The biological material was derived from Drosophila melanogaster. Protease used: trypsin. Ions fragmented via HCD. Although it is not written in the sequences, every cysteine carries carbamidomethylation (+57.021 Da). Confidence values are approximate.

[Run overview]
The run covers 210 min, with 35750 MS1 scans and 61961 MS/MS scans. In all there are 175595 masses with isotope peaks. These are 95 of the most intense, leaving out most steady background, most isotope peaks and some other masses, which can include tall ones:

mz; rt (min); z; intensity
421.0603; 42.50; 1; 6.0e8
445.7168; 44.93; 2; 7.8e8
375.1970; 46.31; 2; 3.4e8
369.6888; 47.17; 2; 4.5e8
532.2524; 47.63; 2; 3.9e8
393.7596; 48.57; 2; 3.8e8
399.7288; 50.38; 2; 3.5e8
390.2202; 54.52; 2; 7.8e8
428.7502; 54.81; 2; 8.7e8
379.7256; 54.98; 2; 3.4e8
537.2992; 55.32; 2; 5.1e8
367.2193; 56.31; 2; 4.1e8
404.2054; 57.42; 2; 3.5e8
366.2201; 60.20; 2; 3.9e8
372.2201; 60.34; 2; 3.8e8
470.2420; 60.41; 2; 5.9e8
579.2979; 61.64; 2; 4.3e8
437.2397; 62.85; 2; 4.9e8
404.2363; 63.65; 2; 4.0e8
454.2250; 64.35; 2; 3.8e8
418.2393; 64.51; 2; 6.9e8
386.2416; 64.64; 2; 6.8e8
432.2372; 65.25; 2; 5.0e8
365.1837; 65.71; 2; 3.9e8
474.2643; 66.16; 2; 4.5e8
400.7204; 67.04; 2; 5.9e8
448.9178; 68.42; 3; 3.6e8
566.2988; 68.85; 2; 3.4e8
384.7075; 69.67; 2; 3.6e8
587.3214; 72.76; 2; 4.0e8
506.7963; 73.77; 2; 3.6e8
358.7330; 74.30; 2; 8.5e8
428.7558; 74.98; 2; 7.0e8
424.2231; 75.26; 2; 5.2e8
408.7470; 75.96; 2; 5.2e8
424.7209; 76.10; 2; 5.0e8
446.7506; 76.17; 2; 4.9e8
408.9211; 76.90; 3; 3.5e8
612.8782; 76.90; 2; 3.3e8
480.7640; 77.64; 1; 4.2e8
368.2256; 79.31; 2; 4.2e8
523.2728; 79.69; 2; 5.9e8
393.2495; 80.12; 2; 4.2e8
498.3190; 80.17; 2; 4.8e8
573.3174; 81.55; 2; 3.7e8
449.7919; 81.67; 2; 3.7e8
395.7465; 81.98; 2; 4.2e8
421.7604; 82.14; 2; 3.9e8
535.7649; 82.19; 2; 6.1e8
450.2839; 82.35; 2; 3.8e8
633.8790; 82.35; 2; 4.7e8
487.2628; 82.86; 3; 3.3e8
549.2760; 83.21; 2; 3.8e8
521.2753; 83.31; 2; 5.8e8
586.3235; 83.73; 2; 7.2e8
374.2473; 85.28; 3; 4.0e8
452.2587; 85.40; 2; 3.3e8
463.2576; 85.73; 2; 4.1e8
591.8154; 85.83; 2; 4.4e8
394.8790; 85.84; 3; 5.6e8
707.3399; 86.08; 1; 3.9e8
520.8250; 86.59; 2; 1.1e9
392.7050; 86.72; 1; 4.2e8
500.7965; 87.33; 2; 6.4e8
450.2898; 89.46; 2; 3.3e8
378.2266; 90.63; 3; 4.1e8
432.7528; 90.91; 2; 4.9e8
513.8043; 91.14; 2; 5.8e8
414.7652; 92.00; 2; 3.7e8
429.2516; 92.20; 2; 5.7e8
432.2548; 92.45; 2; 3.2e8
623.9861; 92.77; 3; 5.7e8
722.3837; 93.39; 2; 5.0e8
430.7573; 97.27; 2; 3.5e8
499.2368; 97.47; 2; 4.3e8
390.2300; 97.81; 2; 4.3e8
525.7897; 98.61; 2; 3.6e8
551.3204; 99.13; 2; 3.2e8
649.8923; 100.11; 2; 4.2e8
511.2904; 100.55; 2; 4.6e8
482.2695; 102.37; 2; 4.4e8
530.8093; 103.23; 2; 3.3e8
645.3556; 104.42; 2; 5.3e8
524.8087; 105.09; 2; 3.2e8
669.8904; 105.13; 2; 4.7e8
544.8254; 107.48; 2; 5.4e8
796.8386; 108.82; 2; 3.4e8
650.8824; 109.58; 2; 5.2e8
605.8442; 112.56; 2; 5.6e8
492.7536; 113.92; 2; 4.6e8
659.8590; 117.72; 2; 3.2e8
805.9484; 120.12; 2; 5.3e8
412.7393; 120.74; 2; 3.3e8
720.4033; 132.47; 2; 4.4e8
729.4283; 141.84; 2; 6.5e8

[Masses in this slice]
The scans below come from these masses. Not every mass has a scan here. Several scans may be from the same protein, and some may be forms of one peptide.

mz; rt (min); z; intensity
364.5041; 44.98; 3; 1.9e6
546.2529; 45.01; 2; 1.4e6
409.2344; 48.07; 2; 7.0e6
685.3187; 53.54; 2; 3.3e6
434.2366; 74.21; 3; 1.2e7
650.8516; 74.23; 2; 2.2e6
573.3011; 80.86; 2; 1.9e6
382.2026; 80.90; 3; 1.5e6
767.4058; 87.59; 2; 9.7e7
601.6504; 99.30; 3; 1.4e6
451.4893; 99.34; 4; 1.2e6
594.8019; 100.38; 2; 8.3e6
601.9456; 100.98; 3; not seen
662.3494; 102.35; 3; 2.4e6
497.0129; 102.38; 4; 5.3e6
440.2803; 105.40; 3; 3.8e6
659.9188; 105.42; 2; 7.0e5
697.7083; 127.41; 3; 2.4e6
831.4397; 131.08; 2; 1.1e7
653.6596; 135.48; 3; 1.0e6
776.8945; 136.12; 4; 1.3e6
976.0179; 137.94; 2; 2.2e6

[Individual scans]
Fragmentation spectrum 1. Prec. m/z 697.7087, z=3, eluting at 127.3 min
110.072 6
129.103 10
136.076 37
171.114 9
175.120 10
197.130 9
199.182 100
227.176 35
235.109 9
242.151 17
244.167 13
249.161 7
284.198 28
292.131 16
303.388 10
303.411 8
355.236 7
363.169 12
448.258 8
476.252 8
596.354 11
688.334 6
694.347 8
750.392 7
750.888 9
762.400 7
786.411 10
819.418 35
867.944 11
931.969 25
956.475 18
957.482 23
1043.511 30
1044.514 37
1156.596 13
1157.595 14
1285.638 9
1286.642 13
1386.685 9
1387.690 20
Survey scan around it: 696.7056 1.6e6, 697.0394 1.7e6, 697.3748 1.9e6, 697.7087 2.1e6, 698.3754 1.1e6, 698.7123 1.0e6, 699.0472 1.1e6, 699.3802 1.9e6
Annotation: y1+ = 175.120; y7+ = 762.400; y8+ = 819.418; y9+ = 956.475; y10+ = 1043.511; y11+ = 1156.596; y12+ = 1285.638; y13+ = 1386.685; y14++ = 750.392; b2+ = 227.176; b3+ = 284.198; b4+ = 355.236; a2+ = 199.182; internal-LG = 171.114; internal-AY = 235.109; internal-LGA = 242.151; internal-GAY = 292.131; internal-GAYA = 363.169; H immonium = 110.072; Y immonium = 136.076; y14++ isotope = 750.888; y9+ isotope = 957.482; y10+ isotope = 1044.514; y11+ isotope = 1157.595; y12+ isotope = 1286.642; y13+ isotope = 1387.690
Interpretation: ILGAYALTEISHGTNALGMR isolated at M+3
Confidence: 99%
From: Acyl-coenzyme A oxidase (Acox3, Q9VMD7)

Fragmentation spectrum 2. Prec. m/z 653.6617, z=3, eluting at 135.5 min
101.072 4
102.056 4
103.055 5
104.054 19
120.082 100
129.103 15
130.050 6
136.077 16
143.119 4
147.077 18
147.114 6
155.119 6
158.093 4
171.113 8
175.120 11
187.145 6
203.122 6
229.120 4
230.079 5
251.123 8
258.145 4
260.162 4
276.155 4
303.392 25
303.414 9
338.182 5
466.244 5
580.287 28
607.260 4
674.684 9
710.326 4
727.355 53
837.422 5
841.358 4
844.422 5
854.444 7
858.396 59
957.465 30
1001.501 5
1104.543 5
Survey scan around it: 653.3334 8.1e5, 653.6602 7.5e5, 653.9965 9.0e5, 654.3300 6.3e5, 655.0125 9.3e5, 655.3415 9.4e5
Annotation: y1+ = 175.120; y2+ = 338.182; y3+ = 466.244; y4+ = 580.287; y5+ = 727.355; y6+ = 858.396; y7+ = 957.465; y8+ = 1104.543; b2+ = 171.113; b9+ = 854.444; b10+ = 1001.501; y1-NH3+ = 158.093; y5-NH3+ = 710.326; y6-NH3+ = 841.358; b9-NH3+ = 837.422; a2+ = 143.119; internal-ID = 229.120; internal-DN = 230.079; Q immonium = 101.072; M immonium = 104.054; F immonium = 120.082; Y immonium = 136.077
Interpretation: IGLNGIDNGFVMFNQYR isolated at M+1
Confidence: 98%
From: Acyl-coenzyme A oxidase (Acox3, Q9VMD7)

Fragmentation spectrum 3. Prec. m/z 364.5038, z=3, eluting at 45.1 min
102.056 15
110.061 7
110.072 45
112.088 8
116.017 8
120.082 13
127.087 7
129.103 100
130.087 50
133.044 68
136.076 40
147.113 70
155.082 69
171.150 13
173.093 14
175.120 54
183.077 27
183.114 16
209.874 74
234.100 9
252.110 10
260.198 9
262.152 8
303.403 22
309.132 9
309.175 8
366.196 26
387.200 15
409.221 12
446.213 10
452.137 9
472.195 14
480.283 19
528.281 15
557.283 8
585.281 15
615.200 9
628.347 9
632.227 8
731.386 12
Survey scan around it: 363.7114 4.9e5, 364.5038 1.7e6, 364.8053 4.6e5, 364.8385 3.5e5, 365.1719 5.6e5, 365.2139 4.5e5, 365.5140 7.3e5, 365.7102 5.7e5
Annotation: y1+ = 147.113; y2+ = 260.198; y4+ = 480.283; y5++ = 309.175; y7+ = 731.386; y7++ = 366.196; y8++ = 446.213; y1-H2O+ = 129.103; y1-NH3+ = 130.087; b2-H2O+ = 183.077; a1+ = 102.056; a2+ = 173.093; internal-GGH = 252.110; internal-GGHG = 309.132; H immonium = 110.072; C(cam) immonium = 133.044; Y immonium = 136.076
Interpretation: EACGGHGYLK
Confidence: 99%
From: Acyl-coenzyme A oxidase (Acox3, Q9VMD7)

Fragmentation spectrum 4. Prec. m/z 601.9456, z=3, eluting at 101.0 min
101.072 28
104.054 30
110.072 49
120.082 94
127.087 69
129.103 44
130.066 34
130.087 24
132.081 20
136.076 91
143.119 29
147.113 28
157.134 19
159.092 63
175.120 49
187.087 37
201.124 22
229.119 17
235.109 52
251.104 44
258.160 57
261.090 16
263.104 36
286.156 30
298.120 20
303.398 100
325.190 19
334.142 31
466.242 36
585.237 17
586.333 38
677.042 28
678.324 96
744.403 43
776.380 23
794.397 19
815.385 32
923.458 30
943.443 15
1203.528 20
Annotation: y1+ = 175.120; y3+ = 466.242; y5+ = 678.324; y6+ = 815.385; y7+ = 943.443; y9+ = 1203.528; b2+ = 286.156; a2+ = 258.160; Q immonium = 101.072; M immonium = 104.054; H immonium = 110.072; Y immonium = 136.076; W immonium = 159.092
Interpretation: VWQWMEQHPDYQR isolated at M+1
Confidence: 99%
From: Acyl-coenzyme A oxidase (Acox3, Q9VMD7)

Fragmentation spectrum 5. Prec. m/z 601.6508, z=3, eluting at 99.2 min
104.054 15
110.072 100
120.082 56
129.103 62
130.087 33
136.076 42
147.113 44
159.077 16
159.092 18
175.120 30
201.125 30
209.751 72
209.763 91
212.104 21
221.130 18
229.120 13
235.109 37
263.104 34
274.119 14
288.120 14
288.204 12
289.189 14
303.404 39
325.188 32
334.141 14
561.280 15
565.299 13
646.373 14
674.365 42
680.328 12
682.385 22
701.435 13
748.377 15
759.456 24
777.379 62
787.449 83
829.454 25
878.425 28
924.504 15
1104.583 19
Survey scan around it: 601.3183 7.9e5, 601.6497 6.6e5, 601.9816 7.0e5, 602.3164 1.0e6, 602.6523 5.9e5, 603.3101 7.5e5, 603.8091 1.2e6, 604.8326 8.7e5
Annotation: y1+ = 147.113; y3+ = 289.189; y5+ = 565.299; y6+ = 680.328; y7+ = 777.379; y8+ = 878.425; b4+ = 561.280; b5+ = 674.365; b6+ = 787.449; b7+ = 924.504; y1-H2O+ = 129.103; y1-NH3+ = 130.087; y2-NH3+ = 201.125; b12-H2O++ = 748.377; a5+ = 646.373; a6+ = 759.456; internal-DF-CO = 235.109; internal-DF = 263.104; H immonium = 110.072; F immonium = 120.082
Interpretation: RQEFIIHTPDFEAAK isolated at M+1
Confidence: 99%
From: Acyl-coenzyme A oxidase (Acox3, Q9VMD7)

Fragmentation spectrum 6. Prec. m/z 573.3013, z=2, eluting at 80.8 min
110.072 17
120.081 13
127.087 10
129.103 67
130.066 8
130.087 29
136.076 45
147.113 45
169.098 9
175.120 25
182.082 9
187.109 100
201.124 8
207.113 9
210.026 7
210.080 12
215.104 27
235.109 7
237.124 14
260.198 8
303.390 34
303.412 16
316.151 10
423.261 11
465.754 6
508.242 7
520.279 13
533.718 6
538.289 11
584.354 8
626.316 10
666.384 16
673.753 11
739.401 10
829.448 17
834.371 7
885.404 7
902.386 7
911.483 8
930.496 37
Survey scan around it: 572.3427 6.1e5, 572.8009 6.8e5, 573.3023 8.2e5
Annotation: y1+ = 147.113; y2+ = 260.198; y3+ = 423.261; y4+ = 538.289; y5+ = 666.384; y6+ = 829.448; y7+ = 930.496; y7++ = 465.754; b2+ = 215.104; b3+ = 316.151; b7+ = 885.404; y1-H2O+ = 129.103; y1-NH3+ = 130.087; y4-H2O+ = 520.279; a2+ = 187.109; internal-VT = 201.124; internal-TYKD = 508.242; Y immonium = 136.076
Interpretation: DVTYKDYLK isolated at M+1
Confidence: 99%
From: Acyl-coenzyme A oxidase (Acox3, Q9VMD7)

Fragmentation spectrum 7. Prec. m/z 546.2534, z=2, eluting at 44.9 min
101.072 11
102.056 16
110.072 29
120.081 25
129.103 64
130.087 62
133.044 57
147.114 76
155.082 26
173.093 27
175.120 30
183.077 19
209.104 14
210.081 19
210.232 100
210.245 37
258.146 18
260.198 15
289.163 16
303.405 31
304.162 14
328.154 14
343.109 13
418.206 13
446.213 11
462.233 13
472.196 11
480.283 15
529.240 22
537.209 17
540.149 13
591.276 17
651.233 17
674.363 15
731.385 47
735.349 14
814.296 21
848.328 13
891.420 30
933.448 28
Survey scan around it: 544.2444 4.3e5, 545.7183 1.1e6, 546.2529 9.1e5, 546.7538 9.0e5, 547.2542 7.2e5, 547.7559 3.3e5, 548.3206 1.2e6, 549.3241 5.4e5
Same neutral mass as scan 3, in a different charge state and at about the same time. Recurring here: scan 3's y1+, y2+, y4+, y7+ and y8++.
Annotation: y1+ = 147.114; y2+ = 260.198; y4+ = 480.283; y6+ = 674.363; y7+ = 731.385; y8+ = 891.420; y8++ = 446.213; y1-H2O+ = 129.103; y1-NH3+ = 130.087; b2-H2O+ = 183.077; b3-H2O+ = 343.109; b7-H2O+ = 651.233; b8-H2O+ = 814.296; a1+ = 102.056; a2+ = 173.093; H immonium = 110.072; C(cam) immonium = 133.044
Interpretation: EACGGHGYLK
Confidence: 99%
From: Acyl-coenzyme A oxidase (Acox3, Q9VMD7)

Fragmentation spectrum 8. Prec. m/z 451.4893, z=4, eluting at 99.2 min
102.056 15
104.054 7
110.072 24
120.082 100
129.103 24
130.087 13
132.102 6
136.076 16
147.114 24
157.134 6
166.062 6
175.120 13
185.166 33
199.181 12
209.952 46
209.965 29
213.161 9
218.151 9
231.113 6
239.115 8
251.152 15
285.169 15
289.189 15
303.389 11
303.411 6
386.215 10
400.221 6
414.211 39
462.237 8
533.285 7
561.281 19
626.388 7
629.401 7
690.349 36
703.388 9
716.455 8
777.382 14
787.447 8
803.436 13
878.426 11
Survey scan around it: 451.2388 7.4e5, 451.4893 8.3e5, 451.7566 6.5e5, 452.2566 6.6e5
Annotation: y1+ = 147.114; y2+ = 218.151; y3+ = 289.189; y7+ = 777.382; y8+ = 878.426; b2+ = 285.169; b3+ = 414.211; b4+ = 561.281; b6+ = 787.447; b11+++ = 462.237; y1-H2O+ = 129.103; y1-NH3+ = 130.087; y4-H2O+ = 400.221; a3+ = 386.215; a4+ = 533.285; internal-HT = 239.115; internal-IH = 251.152; E immonium = 102.056; H immonium = 110.072; F immonium = 120.082
Interpretation: RQEFIIHTPDFEAAK isolated at M+1
Confidence: 99%
From: Acyl-coenzyme A oxidase (Acox3, Q9VMD7)

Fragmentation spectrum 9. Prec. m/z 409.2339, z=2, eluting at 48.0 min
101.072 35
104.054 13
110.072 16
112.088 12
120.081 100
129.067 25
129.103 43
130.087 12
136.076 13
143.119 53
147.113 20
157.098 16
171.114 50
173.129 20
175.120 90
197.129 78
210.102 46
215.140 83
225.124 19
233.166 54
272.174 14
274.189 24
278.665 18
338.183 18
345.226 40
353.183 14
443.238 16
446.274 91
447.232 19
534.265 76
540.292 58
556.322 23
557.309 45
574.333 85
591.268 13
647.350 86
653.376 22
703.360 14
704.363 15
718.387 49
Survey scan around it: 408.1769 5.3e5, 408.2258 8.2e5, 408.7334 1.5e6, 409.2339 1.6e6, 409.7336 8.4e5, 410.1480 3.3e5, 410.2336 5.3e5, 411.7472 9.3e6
Annotation: y1+ = 175.120; y4+ = 447.232; y5+ = 534.265; y6+ = 647.350; y7+ = 718.387; b2+ = 171.114; a2+ = 143.119; R-NH3 immonium = 112.088
Interpretation: VALSTNGR
Confidence: 90%
From: Acyl-coenzyme A oxidase (Acox3, Q9VMD7)

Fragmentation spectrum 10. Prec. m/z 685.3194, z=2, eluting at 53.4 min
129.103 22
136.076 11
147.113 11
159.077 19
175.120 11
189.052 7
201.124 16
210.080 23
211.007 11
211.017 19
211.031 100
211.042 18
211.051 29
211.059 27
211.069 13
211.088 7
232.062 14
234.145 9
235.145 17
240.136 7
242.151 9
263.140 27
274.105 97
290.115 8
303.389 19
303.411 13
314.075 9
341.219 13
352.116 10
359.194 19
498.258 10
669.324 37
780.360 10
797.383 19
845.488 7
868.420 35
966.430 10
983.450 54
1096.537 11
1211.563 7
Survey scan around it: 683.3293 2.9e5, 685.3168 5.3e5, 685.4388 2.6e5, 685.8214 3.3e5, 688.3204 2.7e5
Annotation: y1+ = 147.113; y2+ = 234.145; y4+ = 498.258; y6+ = 669.324; y7+ = 797.383; y8+ = 868.420; y9+ = 983.450; y10+ = 1096.537; y11+ = 1211.563; b2+ = 159.077; b3+ = 274.105; y1-H2O+ = 129.103; y7-NH3+ = 780.360; y9-NH3+ = 966.430; Y immonium = 136.076
Interpretation: TGDIDAQGNYTSK
Confidence: 99%
From: Acyl-coenzyme A oxidase (Acox3, Q9VMD7)

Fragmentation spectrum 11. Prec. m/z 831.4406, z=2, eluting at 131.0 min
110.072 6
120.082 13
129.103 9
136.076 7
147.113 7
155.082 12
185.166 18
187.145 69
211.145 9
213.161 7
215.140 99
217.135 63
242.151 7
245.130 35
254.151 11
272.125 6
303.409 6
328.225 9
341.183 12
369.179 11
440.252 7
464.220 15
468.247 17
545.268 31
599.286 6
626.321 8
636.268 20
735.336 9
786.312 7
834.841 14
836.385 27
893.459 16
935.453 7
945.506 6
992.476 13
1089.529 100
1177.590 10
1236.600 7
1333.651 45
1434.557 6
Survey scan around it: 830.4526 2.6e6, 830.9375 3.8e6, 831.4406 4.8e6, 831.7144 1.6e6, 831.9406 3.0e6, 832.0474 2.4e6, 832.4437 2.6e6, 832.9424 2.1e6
Annotation: y1+ = 147.113; y4+ = 464.220; y6+ = 636.268; y7+ = 735.336; y8+ = 836.385; y9+ = 935.453; y10+ = 992.476; y11+ = 1089.529; y11++ = 545.268; y12+ = 1236.600; y13+ = 1333.651; b2+ = 215.140; b3+ = 328.225; y1-H2O+ = 129.103; a2+ = 187.145; internal-PG = 155.082; internal-LP = 211.145; internal-PF-CO = 217.135; internal-PF = 245.130; internal-PGV = 254.151; internal-VGD = 272.125; F immonium = 120.082
Interpretation: TLLPFPGVTVGDMGEK isolated at M+1
Confidence: 99%
From: Acyl-coenzyme A oxidase (Acox3, Q9VMD7)

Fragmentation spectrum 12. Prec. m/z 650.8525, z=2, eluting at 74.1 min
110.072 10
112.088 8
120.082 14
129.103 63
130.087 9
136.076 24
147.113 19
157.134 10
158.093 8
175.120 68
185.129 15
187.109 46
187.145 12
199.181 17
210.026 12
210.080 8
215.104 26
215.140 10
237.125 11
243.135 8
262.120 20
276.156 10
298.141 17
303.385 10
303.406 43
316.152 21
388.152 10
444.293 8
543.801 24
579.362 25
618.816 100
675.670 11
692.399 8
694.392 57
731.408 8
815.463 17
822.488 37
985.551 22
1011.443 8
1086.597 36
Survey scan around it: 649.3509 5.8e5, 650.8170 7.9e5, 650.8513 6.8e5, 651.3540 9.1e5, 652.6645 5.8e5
Annotation: y1+ = 175.120; y4+ = 579.362; y5+ = 694.392; y6+ = 822.488; y7+ = 985.551; y8+ = 1086.597; y8++ = 543.801; b2+ = 215.104; b3+ = 316.152; y1-NH3+ = 158.093; b3-H2O+ = 298.141; a2+ = 187.109; R-NH3 immonium = 112.088; Y immonium = 136.076
Interpretation: DVTYKDYLKR
Confidence: 99%
From: Acyl-coenzyme A oxidase (Acox3, Q9VMD7)

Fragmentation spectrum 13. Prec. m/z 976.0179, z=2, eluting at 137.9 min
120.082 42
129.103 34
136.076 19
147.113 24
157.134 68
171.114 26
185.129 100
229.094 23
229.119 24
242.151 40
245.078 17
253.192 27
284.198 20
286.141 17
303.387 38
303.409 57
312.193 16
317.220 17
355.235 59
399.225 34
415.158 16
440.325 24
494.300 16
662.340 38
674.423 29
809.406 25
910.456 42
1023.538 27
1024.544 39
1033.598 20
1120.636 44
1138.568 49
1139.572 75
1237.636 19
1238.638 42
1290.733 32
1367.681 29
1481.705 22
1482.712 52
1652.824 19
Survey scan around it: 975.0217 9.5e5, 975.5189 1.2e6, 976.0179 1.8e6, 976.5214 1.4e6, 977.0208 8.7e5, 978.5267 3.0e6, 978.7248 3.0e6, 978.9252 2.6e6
Annotation: y1+ = 147.113; y4+ = 494.300; y9+ = 1033.598; y10+ = 1120.636; y12+ = 1290.733; b2+ = 229.094; b4+ = 415.158; y1-H2O+ = 129.103; F immonium = 120.082
Interpretation: NNADFVAVSPLETVSFLK
Confidence: 90%
From: Acyl-coenzyme A oxidase (Acox3, Q9VMD7)

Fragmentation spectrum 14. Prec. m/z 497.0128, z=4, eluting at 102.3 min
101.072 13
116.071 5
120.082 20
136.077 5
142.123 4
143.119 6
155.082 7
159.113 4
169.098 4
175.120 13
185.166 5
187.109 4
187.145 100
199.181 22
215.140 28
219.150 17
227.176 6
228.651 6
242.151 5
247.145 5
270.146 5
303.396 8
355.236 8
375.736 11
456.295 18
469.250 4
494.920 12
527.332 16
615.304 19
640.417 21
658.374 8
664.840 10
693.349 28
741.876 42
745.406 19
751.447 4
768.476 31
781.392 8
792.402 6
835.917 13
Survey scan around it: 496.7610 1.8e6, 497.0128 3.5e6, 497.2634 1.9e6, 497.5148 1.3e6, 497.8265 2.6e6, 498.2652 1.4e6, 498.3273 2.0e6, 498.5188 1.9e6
Annotation: y1+ = 175.120; y5+ = 781.392; y6++ = 469.250; y8++ = 615.304; y9++ = 664.840; y10++ = 693.349; y11++ = 741.876; y11+++ = 494.920; y12++ = 792.402; y13++ = 835.917; b2+ = 215.140; a2+ = 187.145; internal-PG = 155.082; internal-VS-CO = 159.113; internal-VS-H2O = 169.098; internal-VS = 187.109; Y immonium = 136.077
Interpretation: TLVSTPGVYERPHWWR isolated at M+1
Confidence: 99%
From: Acyl-coenzyme A oxidase (Acox3, Q9VMD7)

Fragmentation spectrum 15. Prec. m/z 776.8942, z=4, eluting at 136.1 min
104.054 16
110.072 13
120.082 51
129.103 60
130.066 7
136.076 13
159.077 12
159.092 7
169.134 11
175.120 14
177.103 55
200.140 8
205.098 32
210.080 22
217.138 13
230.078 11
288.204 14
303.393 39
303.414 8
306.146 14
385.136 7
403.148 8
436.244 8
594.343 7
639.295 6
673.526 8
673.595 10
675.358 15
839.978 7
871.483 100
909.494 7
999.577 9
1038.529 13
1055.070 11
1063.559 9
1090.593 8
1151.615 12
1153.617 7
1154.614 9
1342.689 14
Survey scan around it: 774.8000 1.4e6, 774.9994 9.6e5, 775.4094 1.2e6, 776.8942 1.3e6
Annotation: y1+ = 175.120; y6+ = 675.358; y8+ = 871.483; y8++ = 436.244; y9+ = 999.577; y16++ = 839.978; y20++ = 1055.070; y21++ = 1090.593; y22++ = 1154.614; b2+ = 205.098; b3+ = 306.146; a2+ = 177.103; internal-TG = 159.077; internal-TGED = 403.148; M immonium = 104.054; H immonium = 110.072; F immonium = 120.082; W immonium = 159.092
Interpretation: GFTGEDTSQAGMEIHAISSALKPVATWAAR isolated at M+2
Confidence: 90%
From: Acyl-coenzyme A oxidase (Acox3, Q9VMD7)

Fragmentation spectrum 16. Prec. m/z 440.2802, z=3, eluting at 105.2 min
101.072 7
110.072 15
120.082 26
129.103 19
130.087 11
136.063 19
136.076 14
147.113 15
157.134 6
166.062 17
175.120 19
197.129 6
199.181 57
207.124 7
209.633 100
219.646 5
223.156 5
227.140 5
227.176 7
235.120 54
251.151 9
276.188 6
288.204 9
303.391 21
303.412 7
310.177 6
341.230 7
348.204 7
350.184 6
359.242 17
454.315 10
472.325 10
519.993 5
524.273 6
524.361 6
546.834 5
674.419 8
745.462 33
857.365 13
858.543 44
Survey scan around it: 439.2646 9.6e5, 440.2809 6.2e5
Annotation: y1+ = 175.120; y2+ = 288.204; y3+ = 359.242; y4+ = 472.325; y6+ = 674.419; y7+ = 745.462; y8+ = 858.543; y10++ = 546.834; b2+ = 227.176; y3-H2O+ = 341.230; y4-H2O+ = 454.315; a2+ = 199.181; internal-IPH = 348.204; H immonium = 110.072
Interpretation: LIPHLATTIALR
Confidence: 99%
From: Acyl-coenzyme A oxidase (Acox3, Q9VMD7)

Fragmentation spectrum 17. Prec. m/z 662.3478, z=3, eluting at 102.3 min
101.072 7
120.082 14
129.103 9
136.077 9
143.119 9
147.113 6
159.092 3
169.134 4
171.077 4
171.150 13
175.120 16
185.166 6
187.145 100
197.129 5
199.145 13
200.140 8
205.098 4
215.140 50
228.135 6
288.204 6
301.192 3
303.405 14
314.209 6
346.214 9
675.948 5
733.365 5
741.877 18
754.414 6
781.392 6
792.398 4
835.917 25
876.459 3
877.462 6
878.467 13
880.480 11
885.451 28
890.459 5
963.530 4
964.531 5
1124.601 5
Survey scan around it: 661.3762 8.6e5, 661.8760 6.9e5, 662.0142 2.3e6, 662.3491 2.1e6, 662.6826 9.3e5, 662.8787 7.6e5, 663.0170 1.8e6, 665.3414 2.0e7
Annotation: y1+ = 175.120; y5+ = 781.392; y11++ = 741.877; y12++ = 792.398; y13++ = 835.917; y14++ = 885.451; b2+ = 215.140; b3+ = 314.209; y11-NH3++ = 733.365; b2-H2O+ = 197.129; a2+ = 187.145; Y immonium = 136.077; W immonium = 159.092
Interpretation: TLVSTPGVYERPHWWR isolated at M+1
Confidence: 90%
From: Acyl-coenzyme A oxidase (Acox3, Q9VMD7)

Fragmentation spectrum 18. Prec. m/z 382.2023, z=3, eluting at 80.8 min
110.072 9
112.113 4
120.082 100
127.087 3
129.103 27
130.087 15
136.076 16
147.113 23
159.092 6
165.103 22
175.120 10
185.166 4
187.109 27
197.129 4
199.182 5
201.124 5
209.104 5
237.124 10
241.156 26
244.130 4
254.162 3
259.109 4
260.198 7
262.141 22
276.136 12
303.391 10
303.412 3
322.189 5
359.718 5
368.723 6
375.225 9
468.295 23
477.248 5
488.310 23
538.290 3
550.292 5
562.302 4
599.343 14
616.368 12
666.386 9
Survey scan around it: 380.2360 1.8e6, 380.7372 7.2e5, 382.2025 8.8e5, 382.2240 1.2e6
Annotation: y1+ = 147.113; y2+ = 260.198; y4+ = 538.290; y5+ = 666.386; y1-H2O+ = 129.103; y1-NH3+ = 130.087; a2+ = 187.109; Y immonium = 136.076
Interpretation: DVTYKDYLK
Confidence: 80%
Other possibilities: other - 20%
From: Acyl-coenzyme A oxidase (Acox3, Q9VMD7), if the peptide is right

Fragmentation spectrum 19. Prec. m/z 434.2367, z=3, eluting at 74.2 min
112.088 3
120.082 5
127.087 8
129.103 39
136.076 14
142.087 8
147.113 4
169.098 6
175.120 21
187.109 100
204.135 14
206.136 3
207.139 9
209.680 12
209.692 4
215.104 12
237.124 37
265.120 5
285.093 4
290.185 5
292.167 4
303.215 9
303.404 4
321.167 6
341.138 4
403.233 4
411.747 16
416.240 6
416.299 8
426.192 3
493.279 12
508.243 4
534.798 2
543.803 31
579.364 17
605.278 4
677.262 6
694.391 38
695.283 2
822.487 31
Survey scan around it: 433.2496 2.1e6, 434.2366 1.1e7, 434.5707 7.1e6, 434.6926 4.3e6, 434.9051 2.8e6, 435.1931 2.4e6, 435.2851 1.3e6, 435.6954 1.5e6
The same neutral mass as scan 12, at another charge and at about the same time. The peaks in common include scan 12's b2+, y1+, y4+, y5+, y6+ and y8++.
Annotation: y1+ = 175.120; y2+ = 303.215; y3+ = 416.299; y4+ = 579.364; y4++ = 290.185; y5+ = 694.391; y6+ = 822.487; y6++ = 411.747; y7++ = 493.279; y8++ = 543.803; b2+ = 215.104; y6-NH3++ = 403.233; y8-H2O++ = 534.798; a2+ = 187.109; internal-TY-CO = 237.124; internal-TY = 265.120; internal-YK = 292.167; internal-TYKD = 508.243; R-NH3 immonium = 112.088; Y immonium = 136.076
Interpretation: DVTYKDYLKR
Confidence: 99%
From: Acyl-coenzyme A oxidase (Acox3, Q9VMD7)

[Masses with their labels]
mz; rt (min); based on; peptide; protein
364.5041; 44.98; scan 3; EACGGHGYLK; Acox3
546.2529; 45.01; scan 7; EACGGHGYLK; Acox3
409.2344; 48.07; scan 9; VALSTNGR; Acox3
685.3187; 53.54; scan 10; TGDIDAQGNYTSK; Acox3
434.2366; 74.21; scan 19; DVTYKDYLKR; Acox3
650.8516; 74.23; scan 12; DVTYKDYLKR; Acox3
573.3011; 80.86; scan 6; DVTYKDYLK isolated at M+1; Acox3
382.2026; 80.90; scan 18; DVTYKDYLK (uncertain); Acox3, if the peptide is right
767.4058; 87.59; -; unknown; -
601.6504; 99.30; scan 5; RQEFIIHTPDFEAAK isolated at M+1; Acox3
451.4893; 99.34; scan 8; RQEFIIHTPDFEAAK isolated at M+1; Acox3
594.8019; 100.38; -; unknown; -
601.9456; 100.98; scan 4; VWQWMEQHPDYQR isolated at M+1; Acox3
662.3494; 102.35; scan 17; TLVSTPGVYERPHWWR isolated at M+1; Acox3
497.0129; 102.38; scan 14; TLVSTPGVYERPHWWR isolated at M+1; Acox3
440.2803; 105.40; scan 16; LIPHLATTIALR; Acox3
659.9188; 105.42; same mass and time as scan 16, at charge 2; LIPHLATTIALR; Acox3
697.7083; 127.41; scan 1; ILGAYALTEISHGTNALGMR isolated at M+3; Acox3
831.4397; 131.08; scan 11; TLLPFPGVTVGDMGEK isolated at M+1; Acox3
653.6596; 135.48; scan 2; IGLNGIDNGFVMFNQYR isolated at M+1; Acox3
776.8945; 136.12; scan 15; GFTGEDTSQAGMEIHAISSALKPVATWAAR isolated at M+2; Acox3
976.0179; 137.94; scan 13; NNADFVAVSPLETVSFLK; Acox3

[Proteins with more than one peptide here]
- Scans 1, 2, 3, 4, 5, 6, 7, 8, 9, 10, 11, 12, 13, 14, 15, 16, 17 and 19: 14 peptides of Acyl-coenzyme A oxidase (Acox3, Q9VMD7). These scans cover residues 2-9, 63-75, 162-181, 190-204, 245-277, 287-299, 367-378, 395-424, 432-441, 479-496 and 675-700 of its 703 residues. Scan 18 may belong here too.